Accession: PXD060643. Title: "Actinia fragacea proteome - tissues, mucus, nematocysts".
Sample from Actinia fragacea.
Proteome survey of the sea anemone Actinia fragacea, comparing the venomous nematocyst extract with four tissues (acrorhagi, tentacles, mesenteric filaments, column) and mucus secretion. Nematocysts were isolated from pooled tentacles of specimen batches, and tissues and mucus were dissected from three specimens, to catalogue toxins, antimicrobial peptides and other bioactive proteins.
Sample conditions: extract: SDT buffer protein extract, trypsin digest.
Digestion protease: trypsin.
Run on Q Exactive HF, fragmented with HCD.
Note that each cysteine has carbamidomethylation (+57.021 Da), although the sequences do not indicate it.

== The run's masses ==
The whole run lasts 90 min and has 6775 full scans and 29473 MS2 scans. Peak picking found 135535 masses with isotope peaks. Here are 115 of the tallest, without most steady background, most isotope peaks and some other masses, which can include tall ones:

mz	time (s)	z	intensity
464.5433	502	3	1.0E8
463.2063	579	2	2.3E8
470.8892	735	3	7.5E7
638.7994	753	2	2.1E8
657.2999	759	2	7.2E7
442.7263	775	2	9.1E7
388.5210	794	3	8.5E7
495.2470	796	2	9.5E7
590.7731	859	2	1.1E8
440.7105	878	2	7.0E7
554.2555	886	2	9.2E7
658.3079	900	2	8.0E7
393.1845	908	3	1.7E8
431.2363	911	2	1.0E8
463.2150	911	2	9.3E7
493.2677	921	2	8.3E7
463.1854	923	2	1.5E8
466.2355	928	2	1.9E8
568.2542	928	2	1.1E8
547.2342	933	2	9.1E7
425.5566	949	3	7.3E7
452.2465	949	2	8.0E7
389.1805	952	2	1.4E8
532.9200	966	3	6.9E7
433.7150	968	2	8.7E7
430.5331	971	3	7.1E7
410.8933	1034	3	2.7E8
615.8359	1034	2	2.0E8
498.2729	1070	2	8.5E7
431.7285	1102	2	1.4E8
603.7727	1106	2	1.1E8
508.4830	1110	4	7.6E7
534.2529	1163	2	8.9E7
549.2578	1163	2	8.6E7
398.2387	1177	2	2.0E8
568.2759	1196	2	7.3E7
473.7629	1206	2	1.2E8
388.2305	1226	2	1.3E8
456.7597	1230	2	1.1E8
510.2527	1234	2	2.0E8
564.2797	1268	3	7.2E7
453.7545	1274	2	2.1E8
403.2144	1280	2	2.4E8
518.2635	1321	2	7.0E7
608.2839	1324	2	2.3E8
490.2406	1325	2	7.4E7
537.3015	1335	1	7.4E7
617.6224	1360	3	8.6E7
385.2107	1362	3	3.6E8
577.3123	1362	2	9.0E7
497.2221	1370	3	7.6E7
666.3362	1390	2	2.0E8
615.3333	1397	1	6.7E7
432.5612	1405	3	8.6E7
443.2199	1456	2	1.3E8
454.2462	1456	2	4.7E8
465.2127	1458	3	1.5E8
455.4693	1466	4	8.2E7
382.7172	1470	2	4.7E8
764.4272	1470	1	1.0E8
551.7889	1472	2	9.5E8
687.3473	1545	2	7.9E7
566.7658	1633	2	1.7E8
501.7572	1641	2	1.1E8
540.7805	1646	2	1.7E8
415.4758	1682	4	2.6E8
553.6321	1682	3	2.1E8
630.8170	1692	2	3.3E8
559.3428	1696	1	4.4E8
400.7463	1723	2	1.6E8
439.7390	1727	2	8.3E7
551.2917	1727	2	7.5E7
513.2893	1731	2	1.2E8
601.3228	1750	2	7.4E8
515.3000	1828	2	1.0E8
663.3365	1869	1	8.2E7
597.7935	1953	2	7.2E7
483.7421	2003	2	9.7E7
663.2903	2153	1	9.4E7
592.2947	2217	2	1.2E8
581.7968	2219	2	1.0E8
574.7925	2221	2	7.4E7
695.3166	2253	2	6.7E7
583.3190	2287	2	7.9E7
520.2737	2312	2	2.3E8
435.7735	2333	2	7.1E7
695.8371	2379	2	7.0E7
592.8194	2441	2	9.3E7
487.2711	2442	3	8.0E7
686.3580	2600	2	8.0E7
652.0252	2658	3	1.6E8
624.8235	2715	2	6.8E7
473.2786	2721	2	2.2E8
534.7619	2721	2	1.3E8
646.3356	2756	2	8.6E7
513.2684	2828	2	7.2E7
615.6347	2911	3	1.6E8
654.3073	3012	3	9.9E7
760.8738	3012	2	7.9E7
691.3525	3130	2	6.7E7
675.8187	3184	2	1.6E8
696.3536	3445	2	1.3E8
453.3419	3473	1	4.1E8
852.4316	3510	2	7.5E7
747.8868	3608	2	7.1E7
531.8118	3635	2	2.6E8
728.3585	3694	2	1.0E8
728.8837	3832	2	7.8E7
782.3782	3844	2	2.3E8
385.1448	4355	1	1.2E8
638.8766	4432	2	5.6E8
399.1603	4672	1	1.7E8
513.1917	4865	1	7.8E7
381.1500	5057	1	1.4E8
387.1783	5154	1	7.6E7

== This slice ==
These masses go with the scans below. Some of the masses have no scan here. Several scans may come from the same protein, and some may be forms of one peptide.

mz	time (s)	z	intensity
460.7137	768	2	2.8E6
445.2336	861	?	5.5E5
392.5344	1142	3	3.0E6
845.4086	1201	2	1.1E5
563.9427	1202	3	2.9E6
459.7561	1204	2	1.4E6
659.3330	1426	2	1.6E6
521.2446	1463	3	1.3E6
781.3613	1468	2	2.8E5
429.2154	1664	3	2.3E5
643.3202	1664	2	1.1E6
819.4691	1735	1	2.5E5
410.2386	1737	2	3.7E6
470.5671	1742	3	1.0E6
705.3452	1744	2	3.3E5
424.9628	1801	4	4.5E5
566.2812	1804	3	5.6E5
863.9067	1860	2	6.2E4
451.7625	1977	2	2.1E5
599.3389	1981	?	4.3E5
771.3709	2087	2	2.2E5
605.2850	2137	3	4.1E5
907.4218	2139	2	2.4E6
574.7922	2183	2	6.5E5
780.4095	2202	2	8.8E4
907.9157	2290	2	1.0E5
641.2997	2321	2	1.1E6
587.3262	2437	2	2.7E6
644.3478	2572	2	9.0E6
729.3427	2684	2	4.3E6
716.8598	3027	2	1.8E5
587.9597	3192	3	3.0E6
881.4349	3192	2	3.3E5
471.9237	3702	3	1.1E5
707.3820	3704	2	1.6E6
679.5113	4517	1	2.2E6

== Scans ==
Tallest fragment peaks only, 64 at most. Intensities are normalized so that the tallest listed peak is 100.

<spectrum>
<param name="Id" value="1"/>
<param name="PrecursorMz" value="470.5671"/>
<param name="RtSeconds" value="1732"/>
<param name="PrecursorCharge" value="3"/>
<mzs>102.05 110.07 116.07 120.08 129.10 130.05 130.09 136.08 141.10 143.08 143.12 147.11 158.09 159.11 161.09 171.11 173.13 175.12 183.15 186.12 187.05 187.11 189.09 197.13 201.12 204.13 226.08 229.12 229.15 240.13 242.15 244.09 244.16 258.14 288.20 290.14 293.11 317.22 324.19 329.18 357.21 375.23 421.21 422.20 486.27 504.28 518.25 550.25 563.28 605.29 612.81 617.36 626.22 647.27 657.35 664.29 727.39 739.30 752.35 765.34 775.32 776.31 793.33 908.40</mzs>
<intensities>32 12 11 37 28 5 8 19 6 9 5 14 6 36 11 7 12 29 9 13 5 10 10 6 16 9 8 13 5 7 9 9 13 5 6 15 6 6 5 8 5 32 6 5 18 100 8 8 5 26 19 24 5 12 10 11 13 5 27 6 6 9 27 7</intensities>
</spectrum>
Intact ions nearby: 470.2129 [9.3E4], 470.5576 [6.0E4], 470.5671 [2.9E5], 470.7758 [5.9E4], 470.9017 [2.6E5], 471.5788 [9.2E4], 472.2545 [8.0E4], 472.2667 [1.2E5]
Ion assignments: y4+ 504.28, y3+ 375.23, E immonium 102.05, y1+ 175.12, b6+ 793.33, y5+ 617.36, Y immonium 136.08, y4-H2O+ 486.27, b5-NH3+ 647.27, b5+ 664.29, b6-NH3+ 776.31, b4+ 550.25, b2-H2O+ 240.13, y2+ 288.20, b6-H2O+ 775.32, a6+ 765.34, b3+ 421.21, y1-NH3+ 158.09, b2+ 258.14
Call: KEYENEIESLR (almost certain, 99%)
Protein: GRIP and coiled-coil domain-containing protein 2-like (LOC116301995, A0A6P8IJG5, Actinia tenebrosa)

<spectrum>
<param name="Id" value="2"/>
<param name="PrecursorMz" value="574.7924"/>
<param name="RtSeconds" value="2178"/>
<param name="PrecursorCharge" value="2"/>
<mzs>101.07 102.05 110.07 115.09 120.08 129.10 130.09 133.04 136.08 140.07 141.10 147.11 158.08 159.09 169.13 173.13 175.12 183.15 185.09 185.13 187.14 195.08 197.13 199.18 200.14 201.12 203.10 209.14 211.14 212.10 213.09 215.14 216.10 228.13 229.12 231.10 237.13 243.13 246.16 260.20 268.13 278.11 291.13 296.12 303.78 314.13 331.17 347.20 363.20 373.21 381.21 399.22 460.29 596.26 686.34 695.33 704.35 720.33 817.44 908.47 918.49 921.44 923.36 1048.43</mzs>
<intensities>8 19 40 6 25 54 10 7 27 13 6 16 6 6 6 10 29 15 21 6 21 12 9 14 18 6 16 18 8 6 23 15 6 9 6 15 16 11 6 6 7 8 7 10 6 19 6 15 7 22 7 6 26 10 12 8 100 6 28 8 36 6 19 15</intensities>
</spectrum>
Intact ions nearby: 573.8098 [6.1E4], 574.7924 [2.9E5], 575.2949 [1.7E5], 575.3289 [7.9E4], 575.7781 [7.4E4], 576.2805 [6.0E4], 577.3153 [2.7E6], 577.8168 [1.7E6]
Ion assignments: y6+ 704.35, y8+ 918.49, y1+ 175.12, y7+ 817.44, y4+ 460.29, b2-H2O+ 213.09, b3-H2O+ 314.13, a1+ 102.05, a2+ 203.10, b2+ 231.10, y3+ 347.20, y6-H2O+ 686.34, y2+ 246.16
Call: ETTIEDLTAR (almost certain, 99%)
Protein: GRIP and coiled-coil domain-containing protein 2-like (LOC116301995, A0A6P8IJG5, Actinia tenebrosa)

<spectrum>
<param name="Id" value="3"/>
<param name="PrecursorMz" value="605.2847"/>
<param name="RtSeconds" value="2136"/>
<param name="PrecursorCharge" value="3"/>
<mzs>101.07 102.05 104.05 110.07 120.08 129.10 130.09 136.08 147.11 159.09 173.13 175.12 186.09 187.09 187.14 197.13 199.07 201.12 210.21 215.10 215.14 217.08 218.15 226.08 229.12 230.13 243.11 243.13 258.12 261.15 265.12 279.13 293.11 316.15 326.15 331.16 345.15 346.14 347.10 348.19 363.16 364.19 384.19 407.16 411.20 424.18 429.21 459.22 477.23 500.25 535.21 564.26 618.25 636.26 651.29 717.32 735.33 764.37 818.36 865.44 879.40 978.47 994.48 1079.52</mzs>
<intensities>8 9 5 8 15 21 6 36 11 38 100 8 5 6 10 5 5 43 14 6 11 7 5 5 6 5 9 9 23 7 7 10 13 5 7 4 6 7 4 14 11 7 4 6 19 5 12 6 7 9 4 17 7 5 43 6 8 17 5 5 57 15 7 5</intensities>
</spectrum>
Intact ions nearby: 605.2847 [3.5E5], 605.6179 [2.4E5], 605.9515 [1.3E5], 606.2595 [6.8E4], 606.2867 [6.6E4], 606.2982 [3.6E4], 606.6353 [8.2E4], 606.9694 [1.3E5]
Ion assignments: a2+ 173.13, y8+ 879.40, y6+ 651.29, b2+ 201.12, Y immonium 136.08, y1-H2O+ 129.10, y5+ 564.26, y7+ 764.37, y9+ 978.47, y3+ 348.19, YE internal 293.11, y1+ 147.11, E immonium 102.05, NQ internal 243.11, b6+ 735.33, Q immonium 101.07, YE-CO internal 265.12, y4+ 477.23, y2+ 261.15, SE internal 217.08, b3+ 364.19, YEN internal 407.16, VD internal 215.10, y1-NH3+ 130.09, y4-H2O+ 459.22, DL internal 229.12, b6-H2O+ 717.32, b7-H2O+ 818.36, SE-H2O internal 199.07, y10+ 1079.52, TVD internal 316.15, y3-NH3+ 331.16, YENQ internal 535.21
Call: SIYENQTVDLSSESNK (almost certain, 99%)
Protein: GRIP and coiled-coil domain-containing protein 2-like (LOC116301995, A0A6P8IJG5, Actinia tenebrosa)

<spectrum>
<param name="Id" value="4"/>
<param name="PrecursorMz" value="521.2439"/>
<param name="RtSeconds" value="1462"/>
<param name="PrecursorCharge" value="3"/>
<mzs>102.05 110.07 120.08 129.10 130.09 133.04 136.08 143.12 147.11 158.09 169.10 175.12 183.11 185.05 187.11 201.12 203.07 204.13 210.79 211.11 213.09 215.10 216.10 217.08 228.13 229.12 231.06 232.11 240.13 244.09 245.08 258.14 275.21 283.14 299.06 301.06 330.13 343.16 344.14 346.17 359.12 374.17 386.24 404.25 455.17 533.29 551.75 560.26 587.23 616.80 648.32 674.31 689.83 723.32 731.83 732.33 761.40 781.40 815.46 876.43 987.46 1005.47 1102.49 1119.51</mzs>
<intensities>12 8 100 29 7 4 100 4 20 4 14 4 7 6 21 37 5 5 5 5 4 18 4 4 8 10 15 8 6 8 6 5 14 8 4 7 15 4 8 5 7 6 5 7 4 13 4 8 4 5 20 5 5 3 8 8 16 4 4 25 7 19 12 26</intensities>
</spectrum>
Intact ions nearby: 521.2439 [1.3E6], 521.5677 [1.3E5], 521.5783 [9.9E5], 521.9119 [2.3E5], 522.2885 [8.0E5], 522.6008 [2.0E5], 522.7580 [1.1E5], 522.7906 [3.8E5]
Ion assignments: y1-H2O+ 129.10, y9+ 1119.51, y7+ 876.43, a2+ 187.11, y1+ 147.11, y5+ 648.32, y8+ 1005.47, b2+ 215.10, y6+ 761.40, b3+ 330.13, y2+ 275.21, y4+ 533.29, E immonium 102.05, y9-NH3+ 1102.49, y9++ 560.26, DDL internal 344.14, y12++ 13C 732.33, y12++ 731.83, y1-NH3+ 130.09, y8-H2O+ 987.46, y3+ 404.25, NED internal 359.12, y11++ 674.31, y10++ 616.80, y4-H2O++ 258.14, y3-H2O+ 386.24, DLN internal 343.16, y9-NH3++ 551.75, y12-NH3++ 723.32
Call: VDDLNEDLDEEKK (almost certain, 99%)
Protein: GRIP and coiled-coil domain-containing protein 2-like (LOC116301995, A0A6P8IJG5, Actinia tenebrosa)

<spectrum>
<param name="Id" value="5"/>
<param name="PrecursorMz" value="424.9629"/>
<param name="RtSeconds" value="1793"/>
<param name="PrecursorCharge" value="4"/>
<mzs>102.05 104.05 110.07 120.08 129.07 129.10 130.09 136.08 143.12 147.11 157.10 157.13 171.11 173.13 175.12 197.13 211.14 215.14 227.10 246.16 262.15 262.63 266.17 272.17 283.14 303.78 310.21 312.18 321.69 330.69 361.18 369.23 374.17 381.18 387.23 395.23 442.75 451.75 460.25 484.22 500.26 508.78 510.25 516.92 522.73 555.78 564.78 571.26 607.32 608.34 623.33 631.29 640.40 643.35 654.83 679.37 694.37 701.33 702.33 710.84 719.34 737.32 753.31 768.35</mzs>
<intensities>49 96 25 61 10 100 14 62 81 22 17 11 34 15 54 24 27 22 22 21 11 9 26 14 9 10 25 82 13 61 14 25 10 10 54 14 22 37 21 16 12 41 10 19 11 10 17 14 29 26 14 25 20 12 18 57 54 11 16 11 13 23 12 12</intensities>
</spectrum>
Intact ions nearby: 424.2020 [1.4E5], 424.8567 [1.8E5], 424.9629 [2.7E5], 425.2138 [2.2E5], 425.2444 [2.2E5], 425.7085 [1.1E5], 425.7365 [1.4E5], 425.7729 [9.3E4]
Ion assignments: M immonium 104.05, Y immonium 136.08, y5++ 330.69, y6++ 387.23, y1+ 175.12, E immonium 102.05, y8++ 508.78, y7++ 451.75, y4++ 266.17, y7-H2O++ 442.75, y10++ 654.83, y9-NH3++ 564.78, y11++ 719.34, y5-H2O++ 321.69, y5-NH3+ 643.35, y8-NH3++ 500.26, y11-NH3++ 710.84
Call: MKEYENEIESLRR (almost certain, 99%)
Protein: GRIP and coiled-coil domain-containing protein 2-like (LOC116301995, A0A6P8IJG5, Actinia tenebrosa)

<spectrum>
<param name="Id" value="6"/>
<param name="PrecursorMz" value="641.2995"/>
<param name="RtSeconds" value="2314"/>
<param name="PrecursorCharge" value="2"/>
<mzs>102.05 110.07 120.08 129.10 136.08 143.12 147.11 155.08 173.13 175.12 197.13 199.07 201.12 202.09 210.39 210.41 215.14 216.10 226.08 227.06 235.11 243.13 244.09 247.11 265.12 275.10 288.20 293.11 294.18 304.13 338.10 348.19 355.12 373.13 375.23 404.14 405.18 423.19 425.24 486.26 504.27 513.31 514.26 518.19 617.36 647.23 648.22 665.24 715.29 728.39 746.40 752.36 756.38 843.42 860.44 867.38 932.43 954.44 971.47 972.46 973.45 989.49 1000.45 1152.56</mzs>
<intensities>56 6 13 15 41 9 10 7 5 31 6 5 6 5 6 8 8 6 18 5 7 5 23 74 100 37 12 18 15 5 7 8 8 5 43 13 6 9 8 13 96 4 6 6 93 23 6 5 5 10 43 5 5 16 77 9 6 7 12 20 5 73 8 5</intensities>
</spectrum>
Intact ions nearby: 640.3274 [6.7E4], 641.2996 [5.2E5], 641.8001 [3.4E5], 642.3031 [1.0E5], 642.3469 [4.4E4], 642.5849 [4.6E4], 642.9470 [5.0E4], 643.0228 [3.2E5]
Against scan 1, the neutral mass is about 128.10 Da lighter. Recurring here: scan 1's y1+, y2+, y3+, y4+ and y5+. Moved by the same mass: that scan's b3+ to 293.11 (b2+ here), b6+ to 665.24 (b5+ here).
Ion assignments: a2+ 265.12, y4+ 504.27, y5+ 617.36, y7+ 860.44, y8+ 989.49, a1+ 102.05, y3+ 375.23, y6+ 746.40, Y immonium 136.08, b2-H2O+ 275.10, y1+ 175.12, EN internal 244.09, b5-H2O+ 647.23, y8-NH3+ 972.46, b2+ 293.11, EN-H2O internal 226.08, y7-NH3+ 843.42, y4-H2O+ 486.26, b3-H2O+ 404.14, y8-H2O+ 971.47, y2+ 288.20, y6-H2O+ 728.39, ENE-H2O internal 355.12, EI-CO internal 215.14, EN-CO internal 216.10, b4-H2O+ 518.19, SL internal 201.12, b5+ 665.24, ENE internal 373.13, SL-CO internal 173.13, EI internal 243.13, y9+ 1152.56
Call: EYENEIESLR (almost certain, 99%)
Protein: GRIP and coiled-coil domain-containing protein 2-like (LOC116301995, A0A6P8IJG5, Actinia tenebrosa)

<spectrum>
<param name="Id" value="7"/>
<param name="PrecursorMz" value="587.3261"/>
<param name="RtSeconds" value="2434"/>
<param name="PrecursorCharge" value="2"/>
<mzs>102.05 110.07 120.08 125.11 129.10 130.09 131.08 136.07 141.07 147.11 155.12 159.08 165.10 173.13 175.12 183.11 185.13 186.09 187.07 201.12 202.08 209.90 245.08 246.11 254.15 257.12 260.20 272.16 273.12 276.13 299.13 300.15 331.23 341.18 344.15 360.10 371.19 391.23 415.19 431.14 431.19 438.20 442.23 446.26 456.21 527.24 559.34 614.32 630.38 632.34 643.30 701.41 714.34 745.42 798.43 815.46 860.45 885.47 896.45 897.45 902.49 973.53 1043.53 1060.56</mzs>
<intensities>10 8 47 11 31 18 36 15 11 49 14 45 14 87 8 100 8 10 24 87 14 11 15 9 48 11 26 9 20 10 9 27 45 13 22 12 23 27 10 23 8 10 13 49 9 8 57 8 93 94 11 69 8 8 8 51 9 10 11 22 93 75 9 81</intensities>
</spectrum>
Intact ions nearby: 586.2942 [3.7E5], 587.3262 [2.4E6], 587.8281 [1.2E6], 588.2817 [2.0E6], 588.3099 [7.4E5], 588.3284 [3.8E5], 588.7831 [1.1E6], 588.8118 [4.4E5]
Ion assignments: b2-H2O+ 183.11, y9+ 902.49, y6+ 630.38, a2+ 173.13, b2+ 201.12, y11+ 1060.56, y10+ 973.53, y7+ 701.41, y5+ 559.34, y8+ 815.46, y4+ 446.26, y1+ 147.11, b3-H2O+ 254.15, SA internal 159.08, y3+ 331.23, SA-CO internal 131.08, y1-H2O+ 129.10, ALD internal 300.15, y2+ 260.20, DA internal 187.07, AALD internal 371.19, ASNA internal 344.15, ASN internal 273.12, y1-NH3+ 130.09, SN internal 202.08, b4-H2O+ 341.18, SA-H2O internal 141.07, NAA internal 257.12, NA internal 186.09, y9-NH3+ 885.47, b3+ 272.16, y11-NH3+ 1043.53, SAS internal 246.11, b5-NH3+ 456.21, y8-NH3+ 798.43, b6-NH3+ 527.24, AL internal 185.13
Call: LSASNAALDALK (almost certain, 99%)
Protein: GRIP and coiled-coil domain-containing protein 2-like (LOC116301995, A0A6P8IJG5, Actinia tenebrosa)

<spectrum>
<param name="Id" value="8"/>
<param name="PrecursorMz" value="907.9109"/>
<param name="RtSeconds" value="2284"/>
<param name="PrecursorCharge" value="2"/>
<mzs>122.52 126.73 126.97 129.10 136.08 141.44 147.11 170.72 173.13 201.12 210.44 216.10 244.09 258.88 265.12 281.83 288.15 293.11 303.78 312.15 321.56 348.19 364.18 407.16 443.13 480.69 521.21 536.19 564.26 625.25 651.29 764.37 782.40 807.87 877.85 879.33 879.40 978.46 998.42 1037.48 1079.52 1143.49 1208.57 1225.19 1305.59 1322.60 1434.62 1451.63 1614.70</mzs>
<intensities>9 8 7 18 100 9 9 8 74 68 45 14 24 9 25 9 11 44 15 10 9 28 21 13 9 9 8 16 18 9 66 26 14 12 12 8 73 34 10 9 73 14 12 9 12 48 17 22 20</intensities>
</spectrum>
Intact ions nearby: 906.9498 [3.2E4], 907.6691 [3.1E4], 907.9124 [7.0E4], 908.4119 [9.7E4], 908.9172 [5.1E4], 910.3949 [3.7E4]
Against scan 3, the neutral mass is about 0.97 Da heavier. Shared peaks include scan 3's y1+, y3+, y5+, y6+, y7+, y8+, y9+ and y10+.
Ion assignments: Y immonium 136.08, a2+ 173.13, y10+ 1079.52, y8+ 879.40, b2+ 201.12, y6+ 651.29, y12+ 1322.60, YE internal 293.11, y9+ 978.46, y3+ 348.19, y7+ 764.37, YE-CO internal 265.12, EN internal 244.09, y13+ 1451.63, b3+ 364.18, y14+ 1614.70, y1-H2O+ 129.10, y5+ 564.26, y13-NH3+ 1434.62, YENQ[+0.9840] internal 536.19, EN-CO internal 216.10, YEN internal 407.16, y12-NH3+ 1305.59, LSS internal 288.15, y1+ 147.11
Call: SIYENQ[+0.9840]TVDLSSESNK (more likely than not, 80%); else SIYEN[+0.9840]QTVDLSSESNK (less likely, 5%)
The fragments leave the site open.
Protein: GRIP and coiled-coil domain-containing protein 2-like (LOC116301995, A0A6P8IJG5, Actinia tenebrosa)

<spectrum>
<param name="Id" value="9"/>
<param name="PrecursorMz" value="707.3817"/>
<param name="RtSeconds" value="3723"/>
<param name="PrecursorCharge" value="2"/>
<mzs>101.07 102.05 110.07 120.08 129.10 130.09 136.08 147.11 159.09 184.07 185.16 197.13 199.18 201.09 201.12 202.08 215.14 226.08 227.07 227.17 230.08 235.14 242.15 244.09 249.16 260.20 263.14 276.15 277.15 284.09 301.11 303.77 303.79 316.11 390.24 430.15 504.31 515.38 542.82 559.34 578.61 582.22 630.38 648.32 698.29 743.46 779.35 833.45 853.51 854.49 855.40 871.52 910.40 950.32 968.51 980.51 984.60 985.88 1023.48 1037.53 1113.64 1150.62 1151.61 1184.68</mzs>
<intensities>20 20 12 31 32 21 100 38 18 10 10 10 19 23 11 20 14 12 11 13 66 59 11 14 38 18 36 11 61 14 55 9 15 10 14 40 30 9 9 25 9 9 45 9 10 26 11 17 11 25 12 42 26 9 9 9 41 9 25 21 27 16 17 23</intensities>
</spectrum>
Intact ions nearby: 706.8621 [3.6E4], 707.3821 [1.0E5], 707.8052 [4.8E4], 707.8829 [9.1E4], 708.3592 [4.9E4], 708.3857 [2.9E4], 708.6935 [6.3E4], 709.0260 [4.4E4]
Ion assignments: b2+ 230.08, b3+ 301.11, y6+ 630.38, y8+ 871.52, y9+ 984.60, b4+ 430.15, y1+ 147.11, y1-H2O+ 129.10, y10+ 1113.64, y7+ 743.46, y5+ 559.34, y8-NH3+ 854.49, y11+ 1184.68, y1-NH3+ 130.09, E immonium 102.05, a2+ 202.08, Q immonium 101.07, b3-NH3+ 284.09, y2+ 276.15, LAG internal 242.15, y8-H2O+ 853.51, DAE internal 316.11
Call: NDAEIQLAGLLEK (almost certain, 99%)
Protein: GRIP and coiled-coil domain-containing protein 2-like (LOC116301995, A0A6P8IJG5, Actinia tenebrosa)

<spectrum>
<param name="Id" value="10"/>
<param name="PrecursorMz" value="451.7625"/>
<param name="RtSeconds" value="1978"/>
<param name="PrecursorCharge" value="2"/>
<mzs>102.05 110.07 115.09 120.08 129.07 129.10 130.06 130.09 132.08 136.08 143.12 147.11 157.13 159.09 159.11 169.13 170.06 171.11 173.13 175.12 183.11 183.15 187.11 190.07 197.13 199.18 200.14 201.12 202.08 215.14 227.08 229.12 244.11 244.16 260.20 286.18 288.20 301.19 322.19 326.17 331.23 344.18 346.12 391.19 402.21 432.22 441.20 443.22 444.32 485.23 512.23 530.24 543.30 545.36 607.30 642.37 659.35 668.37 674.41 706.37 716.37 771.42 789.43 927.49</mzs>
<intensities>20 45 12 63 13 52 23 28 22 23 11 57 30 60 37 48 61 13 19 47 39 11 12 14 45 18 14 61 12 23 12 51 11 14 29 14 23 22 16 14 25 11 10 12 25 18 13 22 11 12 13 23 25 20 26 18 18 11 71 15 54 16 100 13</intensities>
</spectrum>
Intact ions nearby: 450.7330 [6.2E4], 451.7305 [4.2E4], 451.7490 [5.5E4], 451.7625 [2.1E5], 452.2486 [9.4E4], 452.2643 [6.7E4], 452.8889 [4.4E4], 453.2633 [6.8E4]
Ion assignments: y7+ 789.43, y6+ 674.41, a2+ 201.12, y1+ 147.11, y1-H2O+ 129.10, b2+ 229.12, y2+ 260.20, y1-NH3+ 130.09, y3+ 331.23, y5+ 545.36, E immonium 102.05, y7-H2O+ 771.42, ETL-H2O internal 326.17, TLA internal 286.18, b4-H2O+ 441.20, y4+ 444.32, ETL internal 344.18, DET internal 346.12
Call: LDETLAIK (almost certain, 99%)
Protein: GRIP and coiled-coil domain-containing protein 2-like (LOC116301995, A0A6P8IJG5, Actinia tenebrosa)

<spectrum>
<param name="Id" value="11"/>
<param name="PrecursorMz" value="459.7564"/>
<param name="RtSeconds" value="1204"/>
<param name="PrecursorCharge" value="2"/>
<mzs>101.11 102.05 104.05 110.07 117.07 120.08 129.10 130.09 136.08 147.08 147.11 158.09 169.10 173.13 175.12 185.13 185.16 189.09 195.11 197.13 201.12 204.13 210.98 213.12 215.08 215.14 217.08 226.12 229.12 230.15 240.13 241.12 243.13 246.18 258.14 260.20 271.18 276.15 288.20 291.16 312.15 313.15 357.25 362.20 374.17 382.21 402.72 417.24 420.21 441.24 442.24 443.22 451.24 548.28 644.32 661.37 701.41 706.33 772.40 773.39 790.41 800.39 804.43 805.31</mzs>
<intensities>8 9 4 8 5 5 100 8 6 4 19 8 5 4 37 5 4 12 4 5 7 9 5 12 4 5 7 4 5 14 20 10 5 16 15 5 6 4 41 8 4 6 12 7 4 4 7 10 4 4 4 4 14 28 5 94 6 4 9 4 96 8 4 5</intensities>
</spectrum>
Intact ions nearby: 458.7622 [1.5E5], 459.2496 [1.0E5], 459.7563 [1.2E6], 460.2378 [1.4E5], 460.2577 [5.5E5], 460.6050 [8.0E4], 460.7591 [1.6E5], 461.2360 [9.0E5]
Ion assignments: y6+ 790.41, y5+ 661.37, y2+ 288.20, y1+ 175.12, y4+ 548.28, b2-H2O+ 240.13, b2+ 258.14, a2+ 230.15, precursor-NH3++ 451.24, b2-NH3+ 241.12, y3+ 417.24, E immonium 102.05, y6-H2O+ 772.40, a1+ 101.11, y1-NH3+ 158.09, y2-NH3+ 271.18, EL internal 243.13, EL-CO internal 215.14, ELM internal 374.17, y6-NH3+ 773.39, M immonium 104.05
Call: KELMELR (almost certain, 99%)
Protein: GRIP and coiled-coil domain-containing protein 2-like (LOC116301995, A0A6P8IJG5, Actinia tenebrosa)

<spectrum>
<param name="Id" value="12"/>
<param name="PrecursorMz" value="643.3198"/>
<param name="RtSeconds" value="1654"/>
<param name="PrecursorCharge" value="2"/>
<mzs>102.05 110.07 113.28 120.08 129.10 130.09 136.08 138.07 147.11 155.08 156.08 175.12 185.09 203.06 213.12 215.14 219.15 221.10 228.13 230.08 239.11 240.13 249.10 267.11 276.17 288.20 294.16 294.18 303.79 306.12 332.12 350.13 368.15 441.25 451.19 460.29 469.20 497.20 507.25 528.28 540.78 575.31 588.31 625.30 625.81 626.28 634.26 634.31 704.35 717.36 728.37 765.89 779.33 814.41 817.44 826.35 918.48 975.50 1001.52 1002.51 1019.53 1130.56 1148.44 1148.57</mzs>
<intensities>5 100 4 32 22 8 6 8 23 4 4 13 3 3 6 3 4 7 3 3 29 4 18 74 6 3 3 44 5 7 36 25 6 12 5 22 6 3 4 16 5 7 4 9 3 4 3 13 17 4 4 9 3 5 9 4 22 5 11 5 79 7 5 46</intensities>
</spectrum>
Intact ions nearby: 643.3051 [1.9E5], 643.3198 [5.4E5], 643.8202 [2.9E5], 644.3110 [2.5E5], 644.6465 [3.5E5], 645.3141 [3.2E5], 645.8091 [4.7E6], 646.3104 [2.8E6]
Against scan 2, the neutral mass is about 137.05 Da heavier. The peaks in common include scan 2's y1+, y4+, y6+, y7+ and y8+. Moved by the same mass: scan 2's b2+ to 368.15 (b3+ here).
Ion assignments: H immonium 110.07, y9+ 1019.53, b2+ 267.11, y10+ 1148.57, a2+ 239.11, y8+ 918.48, y4+ 460.29, b2-H2O+ 249.10, y6+ 704.35, precursor-H2O++ 634.31, y1+ 175.12, y9-H2O+ 1001.52, y7+ 817.44, y10-H2O+ 1130.56, y5+ 575.31, b4+ 469.20, b3+ 368.15, b4-H2O+ 451.19, E immonium 102.05, b7+ 826.35, TI internal 215.14
Call: HETTIEDLTAR (almost certain, 99%)
Protein: GRIP and coiled-coil domain-containing protein 2-like (LOC116301995, A0A6P8IJG5, Actinia tenebrosa)

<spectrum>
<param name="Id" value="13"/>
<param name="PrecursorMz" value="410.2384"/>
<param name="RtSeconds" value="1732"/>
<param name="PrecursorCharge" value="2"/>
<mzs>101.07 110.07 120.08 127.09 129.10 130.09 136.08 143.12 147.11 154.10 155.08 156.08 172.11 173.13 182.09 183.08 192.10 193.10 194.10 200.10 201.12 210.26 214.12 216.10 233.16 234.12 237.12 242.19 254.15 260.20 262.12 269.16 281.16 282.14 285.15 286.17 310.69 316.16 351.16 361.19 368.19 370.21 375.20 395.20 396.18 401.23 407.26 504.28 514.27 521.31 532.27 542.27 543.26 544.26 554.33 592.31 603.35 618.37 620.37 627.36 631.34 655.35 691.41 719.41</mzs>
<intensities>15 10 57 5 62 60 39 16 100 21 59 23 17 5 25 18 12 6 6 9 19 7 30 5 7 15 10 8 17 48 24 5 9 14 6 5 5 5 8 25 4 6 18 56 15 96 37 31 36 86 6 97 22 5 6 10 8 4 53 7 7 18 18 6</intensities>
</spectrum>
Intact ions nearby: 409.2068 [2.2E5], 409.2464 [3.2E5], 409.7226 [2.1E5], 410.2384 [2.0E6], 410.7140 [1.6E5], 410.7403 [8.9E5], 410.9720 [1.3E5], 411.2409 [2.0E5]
Ion assignments: y1+ 147.11, b5-H2O+ 542.27, precursor-H2O++ 401.23, y4+ 521.31, y1-H2O+ 129.10, y1-NH3+ 130.09, F immonium 120.08, b4-H2O+ 395.20, y5+ 620.37, y2+ 260.20, y3+ 407.26, y4-NH3+ 504.28, VN internal 214.12, b2-H2O+ 182.09, VNF internal 361.19, NF internal 262.12, b2-NH3+ 183.08, b6-H2O+ 655.35, y6+ 691.41, NFL internal 375.20, a2+ 172.11, a1+ 101.07, b4-NH3+ 396.18, NF-CO internal 234.12, b3-NH3+ 282.14, b2+ 200.10, b3-H2O+ 281.16, y2-H2O+ 242.19, y5-NH3+ 603.35, AVN internal 285.15, y5++ 310.69
Call: QAVNFLK (almost certain, 99%)
Protein: GRIP and coiled-coil domain-containing protein 2-like (LOC116301995, A0A6P8IJG5, Actinia tenebrosa)

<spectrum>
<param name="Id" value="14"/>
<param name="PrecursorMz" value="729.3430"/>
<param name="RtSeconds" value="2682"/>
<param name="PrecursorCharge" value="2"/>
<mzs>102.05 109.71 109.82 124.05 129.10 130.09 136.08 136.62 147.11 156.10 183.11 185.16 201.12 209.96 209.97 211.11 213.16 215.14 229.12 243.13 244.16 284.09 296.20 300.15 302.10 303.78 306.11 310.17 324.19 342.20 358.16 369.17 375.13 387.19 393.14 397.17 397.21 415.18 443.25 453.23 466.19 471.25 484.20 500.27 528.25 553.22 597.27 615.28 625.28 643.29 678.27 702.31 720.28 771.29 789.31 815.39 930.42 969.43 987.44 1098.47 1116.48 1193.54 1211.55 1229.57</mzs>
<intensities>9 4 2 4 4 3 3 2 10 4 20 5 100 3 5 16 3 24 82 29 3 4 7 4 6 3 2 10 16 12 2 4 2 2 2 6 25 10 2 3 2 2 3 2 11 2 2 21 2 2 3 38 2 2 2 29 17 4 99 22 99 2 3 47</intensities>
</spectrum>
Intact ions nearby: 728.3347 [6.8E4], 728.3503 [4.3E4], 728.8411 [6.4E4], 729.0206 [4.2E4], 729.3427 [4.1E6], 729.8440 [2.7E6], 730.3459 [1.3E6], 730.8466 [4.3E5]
Ion assignments: a2+ 201.12, y9+ 987.44, y10+ 1116.48, b2+ 229.12, y11+ 1229.57, y6+ 702.31, IE internal 243.13, y7+ 815.39, y3+ 397.21, IE-CO internal 215.14, y10-H2O+ 1098.47, y5+ 615.28, y8+ 930.42, b3-H2O+ 324.19, b2-H2O+ 211.11, b3+ 342.20, y4+ 528.25, y1+ 147.11, y2+ 310.17, IEGD internal 415.18, a1+ 102.05, EGD internal 302.10, VI-CO internal 185.16, y9-H2O+ 969.43, IEG internal 300.15, y1-H2O+ 129.10, EGD-H2O internal 284.09, b4-H2O+ 453.23, Y immonium 136.08, y1-NH3+ 130.09, y11-H2O+ 1211.55, VI internal 213.16, b6-H2O+ 625.28, SSMS internal 393.14, SSM internal 306.11, a4+ 443.25, b6+ 643.29, b4+ 471.25
Call: EVIEGDLSSMSYK (almost certain, 99%)
Protein: GRIP and coiled-coil domain-containing protein 2-like (LOC116301995, A0A6P8IJG5, Actinia tenebrosa)

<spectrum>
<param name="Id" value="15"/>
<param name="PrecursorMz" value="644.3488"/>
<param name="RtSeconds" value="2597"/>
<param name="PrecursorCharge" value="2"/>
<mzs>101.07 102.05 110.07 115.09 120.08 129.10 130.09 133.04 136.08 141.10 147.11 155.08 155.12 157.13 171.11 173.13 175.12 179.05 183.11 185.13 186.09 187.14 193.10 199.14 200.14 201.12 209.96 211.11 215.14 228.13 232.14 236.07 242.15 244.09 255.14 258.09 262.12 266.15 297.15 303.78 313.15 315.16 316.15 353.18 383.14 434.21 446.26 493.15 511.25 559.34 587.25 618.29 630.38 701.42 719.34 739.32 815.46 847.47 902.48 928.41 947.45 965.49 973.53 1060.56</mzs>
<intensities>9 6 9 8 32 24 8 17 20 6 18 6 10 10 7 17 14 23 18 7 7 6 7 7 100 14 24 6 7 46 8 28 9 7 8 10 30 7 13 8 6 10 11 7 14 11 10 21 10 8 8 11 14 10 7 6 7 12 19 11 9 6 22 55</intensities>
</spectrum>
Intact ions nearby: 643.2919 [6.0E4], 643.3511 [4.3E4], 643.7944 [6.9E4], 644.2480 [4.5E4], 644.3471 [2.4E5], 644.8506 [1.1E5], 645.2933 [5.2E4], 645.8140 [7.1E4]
Relative to scan 7, the neutral mass is about 114.05 Da heavier. Recurring here: that scan's y4+, y5+, y6+, y7+, y8+, y9+, y10+ and y11+. Shifted by that mass: scan 7's b2+ to 315.16 (b3+ here).
Ion assignments: a2+ 200.14, y11+ 1060.56, b2+ 228.13, y1-H2O+ 129.10, y10+ 973.53, y9+ 902.48, y1+ 147.11, y6+ 630.38, b3-H2O+ 297.15, y7+ 701.42, b3+ 315.16, y4+ 446.26, y1-NH3+ 130.09, y5+ 559.34, y8+ 815.46, b2-NH3+ 211.11
Call: NLSASNAALDALK (almost certain, 99%)
Protein: GRIP and coiled-coil domain-containing protein 2-like (LOC116301995, A0A6P8IJG5, Actinia tenebrosa)

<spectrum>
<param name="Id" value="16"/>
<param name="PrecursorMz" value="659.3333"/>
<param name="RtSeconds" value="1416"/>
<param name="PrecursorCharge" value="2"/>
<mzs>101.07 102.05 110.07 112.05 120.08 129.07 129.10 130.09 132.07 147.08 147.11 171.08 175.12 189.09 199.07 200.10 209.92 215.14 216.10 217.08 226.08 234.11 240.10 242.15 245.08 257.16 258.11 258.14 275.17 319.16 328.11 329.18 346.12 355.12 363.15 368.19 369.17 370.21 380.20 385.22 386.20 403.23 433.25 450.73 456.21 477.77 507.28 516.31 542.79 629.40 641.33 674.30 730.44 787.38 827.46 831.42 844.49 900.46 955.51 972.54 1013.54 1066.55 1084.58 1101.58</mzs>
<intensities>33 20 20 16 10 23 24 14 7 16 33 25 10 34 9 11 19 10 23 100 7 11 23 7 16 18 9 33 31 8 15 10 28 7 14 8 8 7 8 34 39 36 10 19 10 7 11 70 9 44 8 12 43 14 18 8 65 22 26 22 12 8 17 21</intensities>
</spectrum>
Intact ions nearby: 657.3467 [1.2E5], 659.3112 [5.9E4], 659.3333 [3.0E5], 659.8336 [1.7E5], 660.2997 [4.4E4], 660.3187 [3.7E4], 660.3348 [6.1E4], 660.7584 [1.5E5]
Ion assignments: b2+ 217.08, y4+ 516.31, y7+ 844.49, y5+ 629.40, y6+ 730.44, y3-NH3+ 386.20, y3+ 403.23, y3-H2O+ 385.22, a2+ 189.09, y2-NH3+ 258.14, Q immonium 101.07, y1+ 147.11, y2+ 275.17, b3+ 346.12, y8-NH3+ 955.51, y1-H2O+ 129.10, EQ-H2O internal 240.10, NT internal 216.10, y8+ 972.54, y9+ 1101.58, E immonium 102.05, y7-NH3+ 827.46, y2-H2O+ 257.16, DE internal 245.08, b3-H2O+ 328.11, y1-NH3+ 130.09, NTL internal 329.18, TL internal 215.14, b2-H2O+ 199.07, EQ internal 258.11, LQ internal 242.15, LQQ internal 370.21, y8-H2O++ 477.77
Call: TDEQNTLLQQK (almost certain, 99%)
Protein: GRIP and coiled-coil domain-containing protein 2-like (LOC116301995, A0A6P8IJG5, Actinia tenebrosa)

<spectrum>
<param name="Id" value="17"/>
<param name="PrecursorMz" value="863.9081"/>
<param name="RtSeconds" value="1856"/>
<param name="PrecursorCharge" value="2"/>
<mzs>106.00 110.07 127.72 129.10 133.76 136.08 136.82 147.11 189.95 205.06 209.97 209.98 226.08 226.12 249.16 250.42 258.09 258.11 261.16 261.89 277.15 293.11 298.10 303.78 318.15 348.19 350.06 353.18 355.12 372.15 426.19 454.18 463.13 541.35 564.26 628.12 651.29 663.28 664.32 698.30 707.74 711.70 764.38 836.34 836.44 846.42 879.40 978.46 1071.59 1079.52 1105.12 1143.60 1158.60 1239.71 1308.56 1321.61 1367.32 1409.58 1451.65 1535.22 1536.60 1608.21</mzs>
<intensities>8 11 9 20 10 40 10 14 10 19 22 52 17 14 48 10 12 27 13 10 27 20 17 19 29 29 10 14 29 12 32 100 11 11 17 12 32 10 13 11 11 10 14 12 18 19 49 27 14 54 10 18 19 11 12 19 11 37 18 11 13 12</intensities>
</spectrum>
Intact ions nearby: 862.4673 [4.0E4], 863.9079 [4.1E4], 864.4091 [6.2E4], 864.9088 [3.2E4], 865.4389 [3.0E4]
Against scan 3, the neutral mass is about 87.03 Da lighter. Recurring here: scan 3's y2+, y3+, y5+, y6+, y7+, y8+, y9+ and y10+. Shifted by that mass: scan 3's b3+ to 277.15 (b2+ here).
Ion assignments: y10+ 1079.52, y8+ 879.40, a2+ 249.16, Y immonium 136.08, y6+ 651.29, y3+ 348.19, b2+ 277.15, y9+ 978.46, y1-H2O+ 129.10, y12+ 1321.61, y5+ 564.26, y7+ 764.38, y1+ 147.11, y2+ 261.16, ENQ internal 372.15
Call: IYENQTVDLSSESNK (almost certain, 99%)
Protein: GRIP and coiled-coil domain-containing protein 2-like (LOC116301995, A0A6P8IJG5, Actinia tenebrosa)

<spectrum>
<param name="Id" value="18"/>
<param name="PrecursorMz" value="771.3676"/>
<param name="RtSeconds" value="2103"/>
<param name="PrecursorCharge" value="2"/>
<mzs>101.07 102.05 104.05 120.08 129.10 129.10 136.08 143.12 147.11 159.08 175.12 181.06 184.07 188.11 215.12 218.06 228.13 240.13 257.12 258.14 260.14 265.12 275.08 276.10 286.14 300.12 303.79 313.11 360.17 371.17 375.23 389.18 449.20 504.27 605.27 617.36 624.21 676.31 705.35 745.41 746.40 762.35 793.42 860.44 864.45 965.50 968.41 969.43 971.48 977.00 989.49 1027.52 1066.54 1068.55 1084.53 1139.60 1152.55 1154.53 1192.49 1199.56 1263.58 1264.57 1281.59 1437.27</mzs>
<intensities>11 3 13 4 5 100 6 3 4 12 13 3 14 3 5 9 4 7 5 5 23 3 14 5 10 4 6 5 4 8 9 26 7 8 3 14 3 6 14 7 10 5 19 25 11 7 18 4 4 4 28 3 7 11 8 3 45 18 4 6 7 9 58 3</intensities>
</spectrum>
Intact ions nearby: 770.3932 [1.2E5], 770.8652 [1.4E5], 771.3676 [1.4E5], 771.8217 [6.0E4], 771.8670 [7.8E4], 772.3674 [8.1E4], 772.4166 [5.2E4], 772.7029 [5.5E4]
Ion assignments: y10+ 1281.59, y9+ 1152.55, y8+ 989.49, b3+ 389.18, y7+ 860.44, b2+ 260.14, y11++ 705.35, y5+ 617.36, y1+ 175.12, M immonium 104.05, y6+ 746.40, y3+ 375.23, y10-NH3+ 1264.57, y4+ 504.27, b3-H2O+ 371.17, y10-H2O+ 1263.58, KE-H2O internal 240.13, Y immonium 136.08, KE internal 258.14, precursor-NH3++ 762.35, y8-H2O+ 971.48, E immonium 102.05
Call: MKEYENEIESLR picked at isotope +1 (almost certain, 99%)
Protein: GRIP and coiled-coil domain-containing protein 2-like (LOC116301995, A0A6P8IJG5, Actinia tenebrosa)

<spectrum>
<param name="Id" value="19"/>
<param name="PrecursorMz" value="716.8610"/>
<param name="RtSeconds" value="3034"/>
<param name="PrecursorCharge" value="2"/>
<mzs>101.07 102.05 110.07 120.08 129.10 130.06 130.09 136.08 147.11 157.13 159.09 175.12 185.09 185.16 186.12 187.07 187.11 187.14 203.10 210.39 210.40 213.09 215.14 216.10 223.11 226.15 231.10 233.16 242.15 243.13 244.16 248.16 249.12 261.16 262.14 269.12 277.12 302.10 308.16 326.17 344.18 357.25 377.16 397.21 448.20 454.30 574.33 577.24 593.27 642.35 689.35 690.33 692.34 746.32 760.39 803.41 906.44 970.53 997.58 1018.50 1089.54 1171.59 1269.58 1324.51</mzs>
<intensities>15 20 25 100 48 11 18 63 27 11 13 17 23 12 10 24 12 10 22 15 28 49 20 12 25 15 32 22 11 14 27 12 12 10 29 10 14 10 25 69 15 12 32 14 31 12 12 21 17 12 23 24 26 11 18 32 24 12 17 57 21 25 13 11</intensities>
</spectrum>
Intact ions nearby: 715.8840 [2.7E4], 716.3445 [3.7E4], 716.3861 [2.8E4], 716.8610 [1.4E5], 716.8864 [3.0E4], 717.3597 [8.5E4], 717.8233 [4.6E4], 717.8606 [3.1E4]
Ion assignments: b3-H2O+ 326.17, y9+ 1018.50, b2-H2O+ 213.09, y1-H2O+ 129.10, b2+ 231.10, y7+ 803.41, y3+ 377.16, y4+ 448.20, y2+ 262.14, y1+ 147.11, y6+ 690.33, a2+ 203.10, y10+ 1089.54, y5+ 577.24, a1+ 102.05, y1-NH3+ 130.09, Q immonium 101.07, b3+ 344.18, b4-H2O+ 397.21, b12-NH3+ 1269.58, AN[+0.9840]D internal 302.10
Call: ETLASQLLEAN[+0.9840]DK (almost certain, 99%)
Protein: GRIP and coiled-coil domain-containing protein 2-like (LOC116301995, A0A6P8IJG5, Actinia tenebrosa)

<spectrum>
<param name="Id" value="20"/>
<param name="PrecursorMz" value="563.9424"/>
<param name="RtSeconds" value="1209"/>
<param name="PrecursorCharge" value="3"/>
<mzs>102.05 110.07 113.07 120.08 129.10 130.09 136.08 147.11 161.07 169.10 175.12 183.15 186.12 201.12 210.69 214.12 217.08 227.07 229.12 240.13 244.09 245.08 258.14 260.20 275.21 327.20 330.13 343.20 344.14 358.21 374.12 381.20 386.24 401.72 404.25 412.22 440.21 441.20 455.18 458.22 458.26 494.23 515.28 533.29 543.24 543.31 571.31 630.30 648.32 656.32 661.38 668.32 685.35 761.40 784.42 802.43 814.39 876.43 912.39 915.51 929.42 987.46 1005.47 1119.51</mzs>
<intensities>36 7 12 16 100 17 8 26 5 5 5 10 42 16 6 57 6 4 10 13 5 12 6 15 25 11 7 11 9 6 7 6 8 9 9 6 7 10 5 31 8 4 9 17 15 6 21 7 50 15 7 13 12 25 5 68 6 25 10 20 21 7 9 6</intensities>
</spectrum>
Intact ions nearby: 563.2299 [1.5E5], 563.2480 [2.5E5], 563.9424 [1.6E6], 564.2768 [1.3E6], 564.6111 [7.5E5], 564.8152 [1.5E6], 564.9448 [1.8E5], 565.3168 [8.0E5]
Compared with scan 4, the neutral mass is about 128.10 Da heavier. The peaks in common include scan 4's y2+, y3+, y4+, y5+, y6+, y7+, y8+ and y9+. Moved by the same mass: scan 4's b2+ to 343.20 (b3+ here), b3+ to 458.22 (b4+ here).
Ion assignments: y1-H2O+ 129.10, y5+ 648.32, E immonium 102.05, b4+ 458.22, y1+ 147.11, y6+ 761.40, y7+ 876.43, y2+ 275.21, b8+ 929.42, b5+ 571.31, y4+ 533.29, y1-NH3+ 130.09, DL-CO internal 201.12, b6-NH3+ 668.32, ED internal 245.08, b6+ 685.35, b3+ 343.20, b8-NH3+ 912.39, DL internal 229.12, b4-NH3+ 441.20, y3+ 404.25, y8+ 1005.47, DDL internal 344.14, y4-H2O+ 515.28, y3-H2O+ 386.24, VDD internal 330.13, DEE internal 374.12, y5-H2O+ 630.30, b4-H2O+ 440.21, y8-H2O+ 987.46, y4-H2O++ 258.14, y9+ 1119.51, a5+ 543.31, ED-CO internal 217.08, y6++ 381.20, b7+ 814.39, NE internal 244.09, y8-H2O++ 494.23, ED-H2O internal 227.07
Call: KVDDLNEDLDEEKK (almost certain, 99%)
Protein: GRIP and coiled-coil domain-containing protein 2-like (LOC116301995, A0A6P8IJG5, Actinia tenebrosa)

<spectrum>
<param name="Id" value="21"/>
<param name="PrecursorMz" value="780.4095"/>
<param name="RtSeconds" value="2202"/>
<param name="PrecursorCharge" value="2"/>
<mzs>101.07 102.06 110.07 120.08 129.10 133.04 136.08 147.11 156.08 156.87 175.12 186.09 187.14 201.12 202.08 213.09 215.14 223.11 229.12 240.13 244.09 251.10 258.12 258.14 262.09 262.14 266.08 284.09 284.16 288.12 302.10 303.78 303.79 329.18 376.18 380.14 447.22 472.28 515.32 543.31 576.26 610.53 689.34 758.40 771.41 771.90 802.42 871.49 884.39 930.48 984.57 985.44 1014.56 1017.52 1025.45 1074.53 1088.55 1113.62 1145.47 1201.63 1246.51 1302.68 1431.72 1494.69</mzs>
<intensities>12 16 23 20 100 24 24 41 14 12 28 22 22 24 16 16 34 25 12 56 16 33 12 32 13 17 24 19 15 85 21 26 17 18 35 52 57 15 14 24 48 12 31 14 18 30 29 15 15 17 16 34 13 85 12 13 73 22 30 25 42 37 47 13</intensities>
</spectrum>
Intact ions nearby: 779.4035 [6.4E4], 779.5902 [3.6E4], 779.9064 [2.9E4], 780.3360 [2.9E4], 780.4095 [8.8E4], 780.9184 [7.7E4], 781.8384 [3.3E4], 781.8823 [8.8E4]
Ion assignments: y1-H2O+ 129.10, y9+ 1017.52, y10+ 1088.55, y4+ 447.22, b2-H2O+ 240.13, y5+ 576.26, y13+ 1431.72, y1+ 147.11, y12+ 1302.68, y3+ 376.18, TL internal 215.14, b2+ 258.14, y6+ 689.34, precursor-NH3++ 771.90, y7+ 802.42, y11+ 1201.63, b5+ 543.31, TL-CO internal 187.14, b10+ 1113.62, AN internal 186.09, precursor-H2O++ 771.41, SQL internal 329.18, y8+ 930.48, y2+ 262.14, b9+ 984.57, E immonium 102.06, b4+ 472.28, b8+ 871.49, b7+ 758.40, a5+ 515.32, Q immonium 101.07
Call: KETLASQLLEANDK (highly likely, 90%)
Protein: GRIP and coiled-coil domain-containing protein 2-like (LOC116301995, A0A6P8IJG5, Actinia tenebrosa)

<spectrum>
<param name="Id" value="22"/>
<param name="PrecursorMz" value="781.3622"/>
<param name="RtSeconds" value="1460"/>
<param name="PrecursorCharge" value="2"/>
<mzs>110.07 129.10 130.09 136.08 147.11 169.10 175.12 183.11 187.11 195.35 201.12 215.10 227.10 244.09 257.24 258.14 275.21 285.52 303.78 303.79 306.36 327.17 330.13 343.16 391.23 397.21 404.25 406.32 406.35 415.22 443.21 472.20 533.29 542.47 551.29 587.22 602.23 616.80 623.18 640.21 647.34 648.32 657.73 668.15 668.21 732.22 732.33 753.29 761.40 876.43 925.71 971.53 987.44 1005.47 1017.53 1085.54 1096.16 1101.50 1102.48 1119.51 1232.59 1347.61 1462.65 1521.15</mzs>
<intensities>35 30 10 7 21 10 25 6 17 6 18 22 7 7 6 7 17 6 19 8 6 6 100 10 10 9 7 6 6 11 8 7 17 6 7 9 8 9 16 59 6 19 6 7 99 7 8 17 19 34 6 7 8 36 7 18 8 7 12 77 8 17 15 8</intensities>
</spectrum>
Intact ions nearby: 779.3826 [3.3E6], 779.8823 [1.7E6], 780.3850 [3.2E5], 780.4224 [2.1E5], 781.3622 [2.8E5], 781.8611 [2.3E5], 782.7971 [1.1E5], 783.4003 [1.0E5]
Same neutral mass as scan 4, at another charge and at about the same time. Shared peaks include scan 4's y3+, y4+, y5+, y6+, y7+, y8+, y9+ and y10++.
Ion assignments: b3+ 330.13, y9+ 1119.51, y8+ 1005.47, y7+ 876.43, y1-H2O+ 129.10, b2+ 215.10, y1+ 147.11, y5+ 648.32, y6+ 761.40, y11+ 1347.61, a2+ 187.11, y4+ 533.29, y2+ 275.21, y12+ 1462.65, y9-NH3+ 1102.48, a4+ 415.22, DLN internal 343.16, y1-NH3+ 130.09, y10++ 616.80, b4+ 443.21, y10+ 1232.59, DLNE internal 472.20, EK internal 258.14, y9-H2O+ 1101.50, NE internal 244.09, y3+ 404.25
Call: VDDLNEDLDEEKK (almost certain, 99%)
Protein: GRIP and coiled-coil domain-containing protein 2-like (LOC116301995, A0A6P8IJG5, Actinia tenebrosa)

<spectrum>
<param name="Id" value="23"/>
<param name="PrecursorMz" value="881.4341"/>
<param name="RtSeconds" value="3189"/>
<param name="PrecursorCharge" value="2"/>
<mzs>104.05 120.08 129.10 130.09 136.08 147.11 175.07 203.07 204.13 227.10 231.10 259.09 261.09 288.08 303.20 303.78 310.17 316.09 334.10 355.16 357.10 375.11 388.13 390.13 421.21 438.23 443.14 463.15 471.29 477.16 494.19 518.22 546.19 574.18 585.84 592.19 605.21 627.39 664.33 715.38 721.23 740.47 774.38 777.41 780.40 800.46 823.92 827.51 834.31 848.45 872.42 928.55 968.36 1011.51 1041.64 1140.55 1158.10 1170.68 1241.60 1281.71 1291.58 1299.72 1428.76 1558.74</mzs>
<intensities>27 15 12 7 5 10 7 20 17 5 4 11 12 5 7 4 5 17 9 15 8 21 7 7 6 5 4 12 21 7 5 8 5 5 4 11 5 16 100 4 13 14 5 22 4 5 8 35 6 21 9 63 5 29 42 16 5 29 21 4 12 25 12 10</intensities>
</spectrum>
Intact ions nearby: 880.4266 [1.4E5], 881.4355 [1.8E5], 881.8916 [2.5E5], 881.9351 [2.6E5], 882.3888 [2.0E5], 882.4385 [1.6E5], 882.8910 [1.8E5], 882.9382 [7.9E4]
Ion assignments: y9+ 928.55, y10+ 1041.64, y8+ 827.51, y11+ 1170.68, M immonium 104.05, y12+ 1299.72, y5+ 471.29, b2+ 203.07, y2+ 204.13, b3-H2O+ 316.09, y6+ 627.39, y7+ 740.47, b6+ 721.23, ME internal 261.09, b4+ 463.15, y13+ 1428.76, b11+ 1291.58, y1-H2O+ 129.10, EE internal 259.09, b5+ 592.19, y1+ 147.11, b14+ 1558.74, b3+ 334.10, precursor-H2O++ 872.42, y15++ 823.92, y3+ 303.20, a2+ 175.07, MEE internal 390.13, SMEE internal 477.16, y1-NH3+ 130.09, EEE internal 388.13, b7+ 834.31, b5-H2O+ 574.18, y11++ 585.84, y14++ 780.40, y12-H2O+ 1281.71, EE-CO internal 231.10
Call: DSMEEELTSLRPAVGK (almost certain, 99%)
Protein: GRIP and coiled-coil domain-containing protein 2-like (LOC116301995, A0A6P8IJG5, Actinia tenebrosa)
Likely co-fragmented peptide: SDGDFTEYALPEQYK [z=2] - y2+ 310.17, b4+ 375.11, y3+ 438.23, y5+ 664.33, y6+ 777.41, y7+ 848.45, y8+ 1011.51, y9+ 1140.55, y10+ 1241.60

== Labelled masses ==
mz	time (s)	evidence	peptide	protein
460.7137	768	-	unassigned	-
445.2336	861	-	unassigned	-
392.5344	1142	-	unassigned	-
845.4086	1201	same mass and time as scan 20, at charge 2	KVDDLNEDLDEEKK	GRIP and coiled-coil domain-containing protein 2-like (A0A6P8IJG5)
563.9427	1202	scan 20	KVDDLNEDLDEEKK	GRIP and coiled-coil domain-containing protein 2-like (A0A6P8IJG5)
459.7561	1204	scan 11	KELMELR	GRIP and coiled-coil domain-containing protein 2-like (A0A6P8IJG5)
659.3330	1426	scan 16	TDEQNTLLQQK	GRIP and coiled-coil domain-containing protein 2-like (A0A6P8IJG5)
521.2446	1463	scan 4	VDDLNEDLDEEKK	GRIP and coiled-coil domain-containing protein 2-like (A0A6P8IJG5)
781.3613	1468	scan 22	VDDLNEDLDEEKK	GRIP and coiled-coil domain-containing protein 2-like (A0A6P8IJG5)
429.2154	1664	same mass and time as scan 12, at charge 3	HETTIEDLTAR	GRIP and coiled-coil domain-containing protein 2-like (A0A6P8IJG5)
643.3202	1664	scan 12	HETTIEDLTAR	GRIP and coiled-coil domain-containing protein 2-like (A0A6P8IJG5)
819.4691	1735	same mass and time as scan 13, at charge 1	QAVNFLK	GRIP and coiled-coil domain-containing protein 2-like (A0A6P8IJG5)
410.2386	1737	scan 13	QAVNFLK	GRIP and coiled-coil domain-containing protein 2-like (A0A6P8IJG5)
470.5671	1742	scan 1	KEYENEIESLR	GRIP and coiled-coil domain-containing protein 2-like (A0A6P8IJG5)
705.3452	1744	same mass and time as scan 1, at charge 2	KEYENEIESLR	GRIP and coiled-coil domain-containing protein 2-like (A0A6P8IJG5)
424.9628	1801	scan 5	MKEYENEIESLRR	GRIP and coiled-coil domain-containing protein 2-like (A0A6P8IJG5)
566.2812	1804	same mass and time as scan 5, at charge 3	MKEYENEIESLRR	GRIP and coiled-coil domain-containing protein 2-like (A0A6P8IJG5)
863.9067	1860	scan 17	IYENQTVDLSSESNK	GRIP and coiled-coil domain-containing protein 2-like (A0A6P8IJG5)
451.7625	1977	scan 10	LDETLAIK	GRIP and coiled-coil domain-containing protein 2-like (A0A6P8IJG5)
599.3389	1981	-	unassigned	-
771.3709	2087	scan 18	MKEYENEIESLR picked at isotope +1	GRIP and coiled-coil domain-containing protein 2-like (A0A6P8IJG5)
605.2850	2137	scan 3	SIYENQTVDLSSESNK	GRIP and coiled-coil domain-containing protein 2-like (A0A6P8IJG5)
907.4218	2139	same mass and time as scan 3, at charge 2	SIYENQTVDLSSESNK	GRIP and coiled-coil domain-containing protein 2-like (A0A6P8IJG5)
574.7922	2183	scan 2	ETTIEDLTAR	GRIP and coiled-coil domain-containing protein 2-like (A0A6P8IJG5)
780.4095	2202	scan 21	KETLASQLLEANDK	GRIP and coiled-coil domain-containing protein 2-like (A0A6P8IJG5)
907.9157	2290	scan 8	SIYENQ[+0.9840]TVDLSSESNK (site uncertain)	GRIP and coiled-coil domain-containing protein 2-like (A0A6P8IJG5)
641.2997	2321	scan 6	EYENEIESLR	GRIP and coiled-coil domain-containing protein 2-like (A0A6P8IJG5)
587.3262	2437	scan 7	LSASNAALDALK	GRIP and coiled-coil domain-containing protein 2-like (A0A6P8IJG5)
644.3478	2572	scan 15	NLSASNAALDALK	GRIP and coiled-coil domain-containing protein 2-like (A0A6P8IJG5)
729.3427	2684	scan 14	EVIEGDLSSMSYK	GRIP and coiled-coil domain-containing protein 2-like (A0A6P8IJG5)
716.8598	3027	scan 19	ETLASQLLEAN[+0.9840]DK	GRIP and coiled-coil domain-containing protein 2-like (A0A6P8IJG5)
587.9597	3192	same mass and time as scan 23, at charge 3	DSMEEELTSLRPAVGK	GRIP and coiled-coil domain-containing protein 2-like (A0A6P8IJG5)
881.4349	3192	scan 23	DSMEEELTSLRPAVGK	GRIP and coiled-coil domain-containing protein 2-like (A0A6P8IJG5)
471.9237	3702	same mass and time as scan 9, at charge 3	NDAEIQLAGLLEK	GRIP and coiled-coil domain-containing protein 2-like (A0A6P8IJG5)
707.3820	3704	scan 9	NDAEIQLAGLLEK	GRIP and coiled-coil domain-containing protein 2-like (A0A6P8IJG5)
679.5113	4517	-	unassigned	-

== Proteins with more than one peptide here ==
- Scans 1, 2, 3, 4, 5, 6, 7, 8, 9, 10, 11, 12, 13, 14, 15, 16, 17, 18, 19, 20, 21, 22 and 23: 21 peptides of GRIP and coiled-coil domain-containing protein 2-like (LOC116301995, A0A6P8IJG5, Actinia tenebrosa). These scans cover residues 516-526, 542-557, 567-573, 596-609, 654-666, 717-723, 768-791, 803-816, 848-884 and 916-928 of its 2836 residues.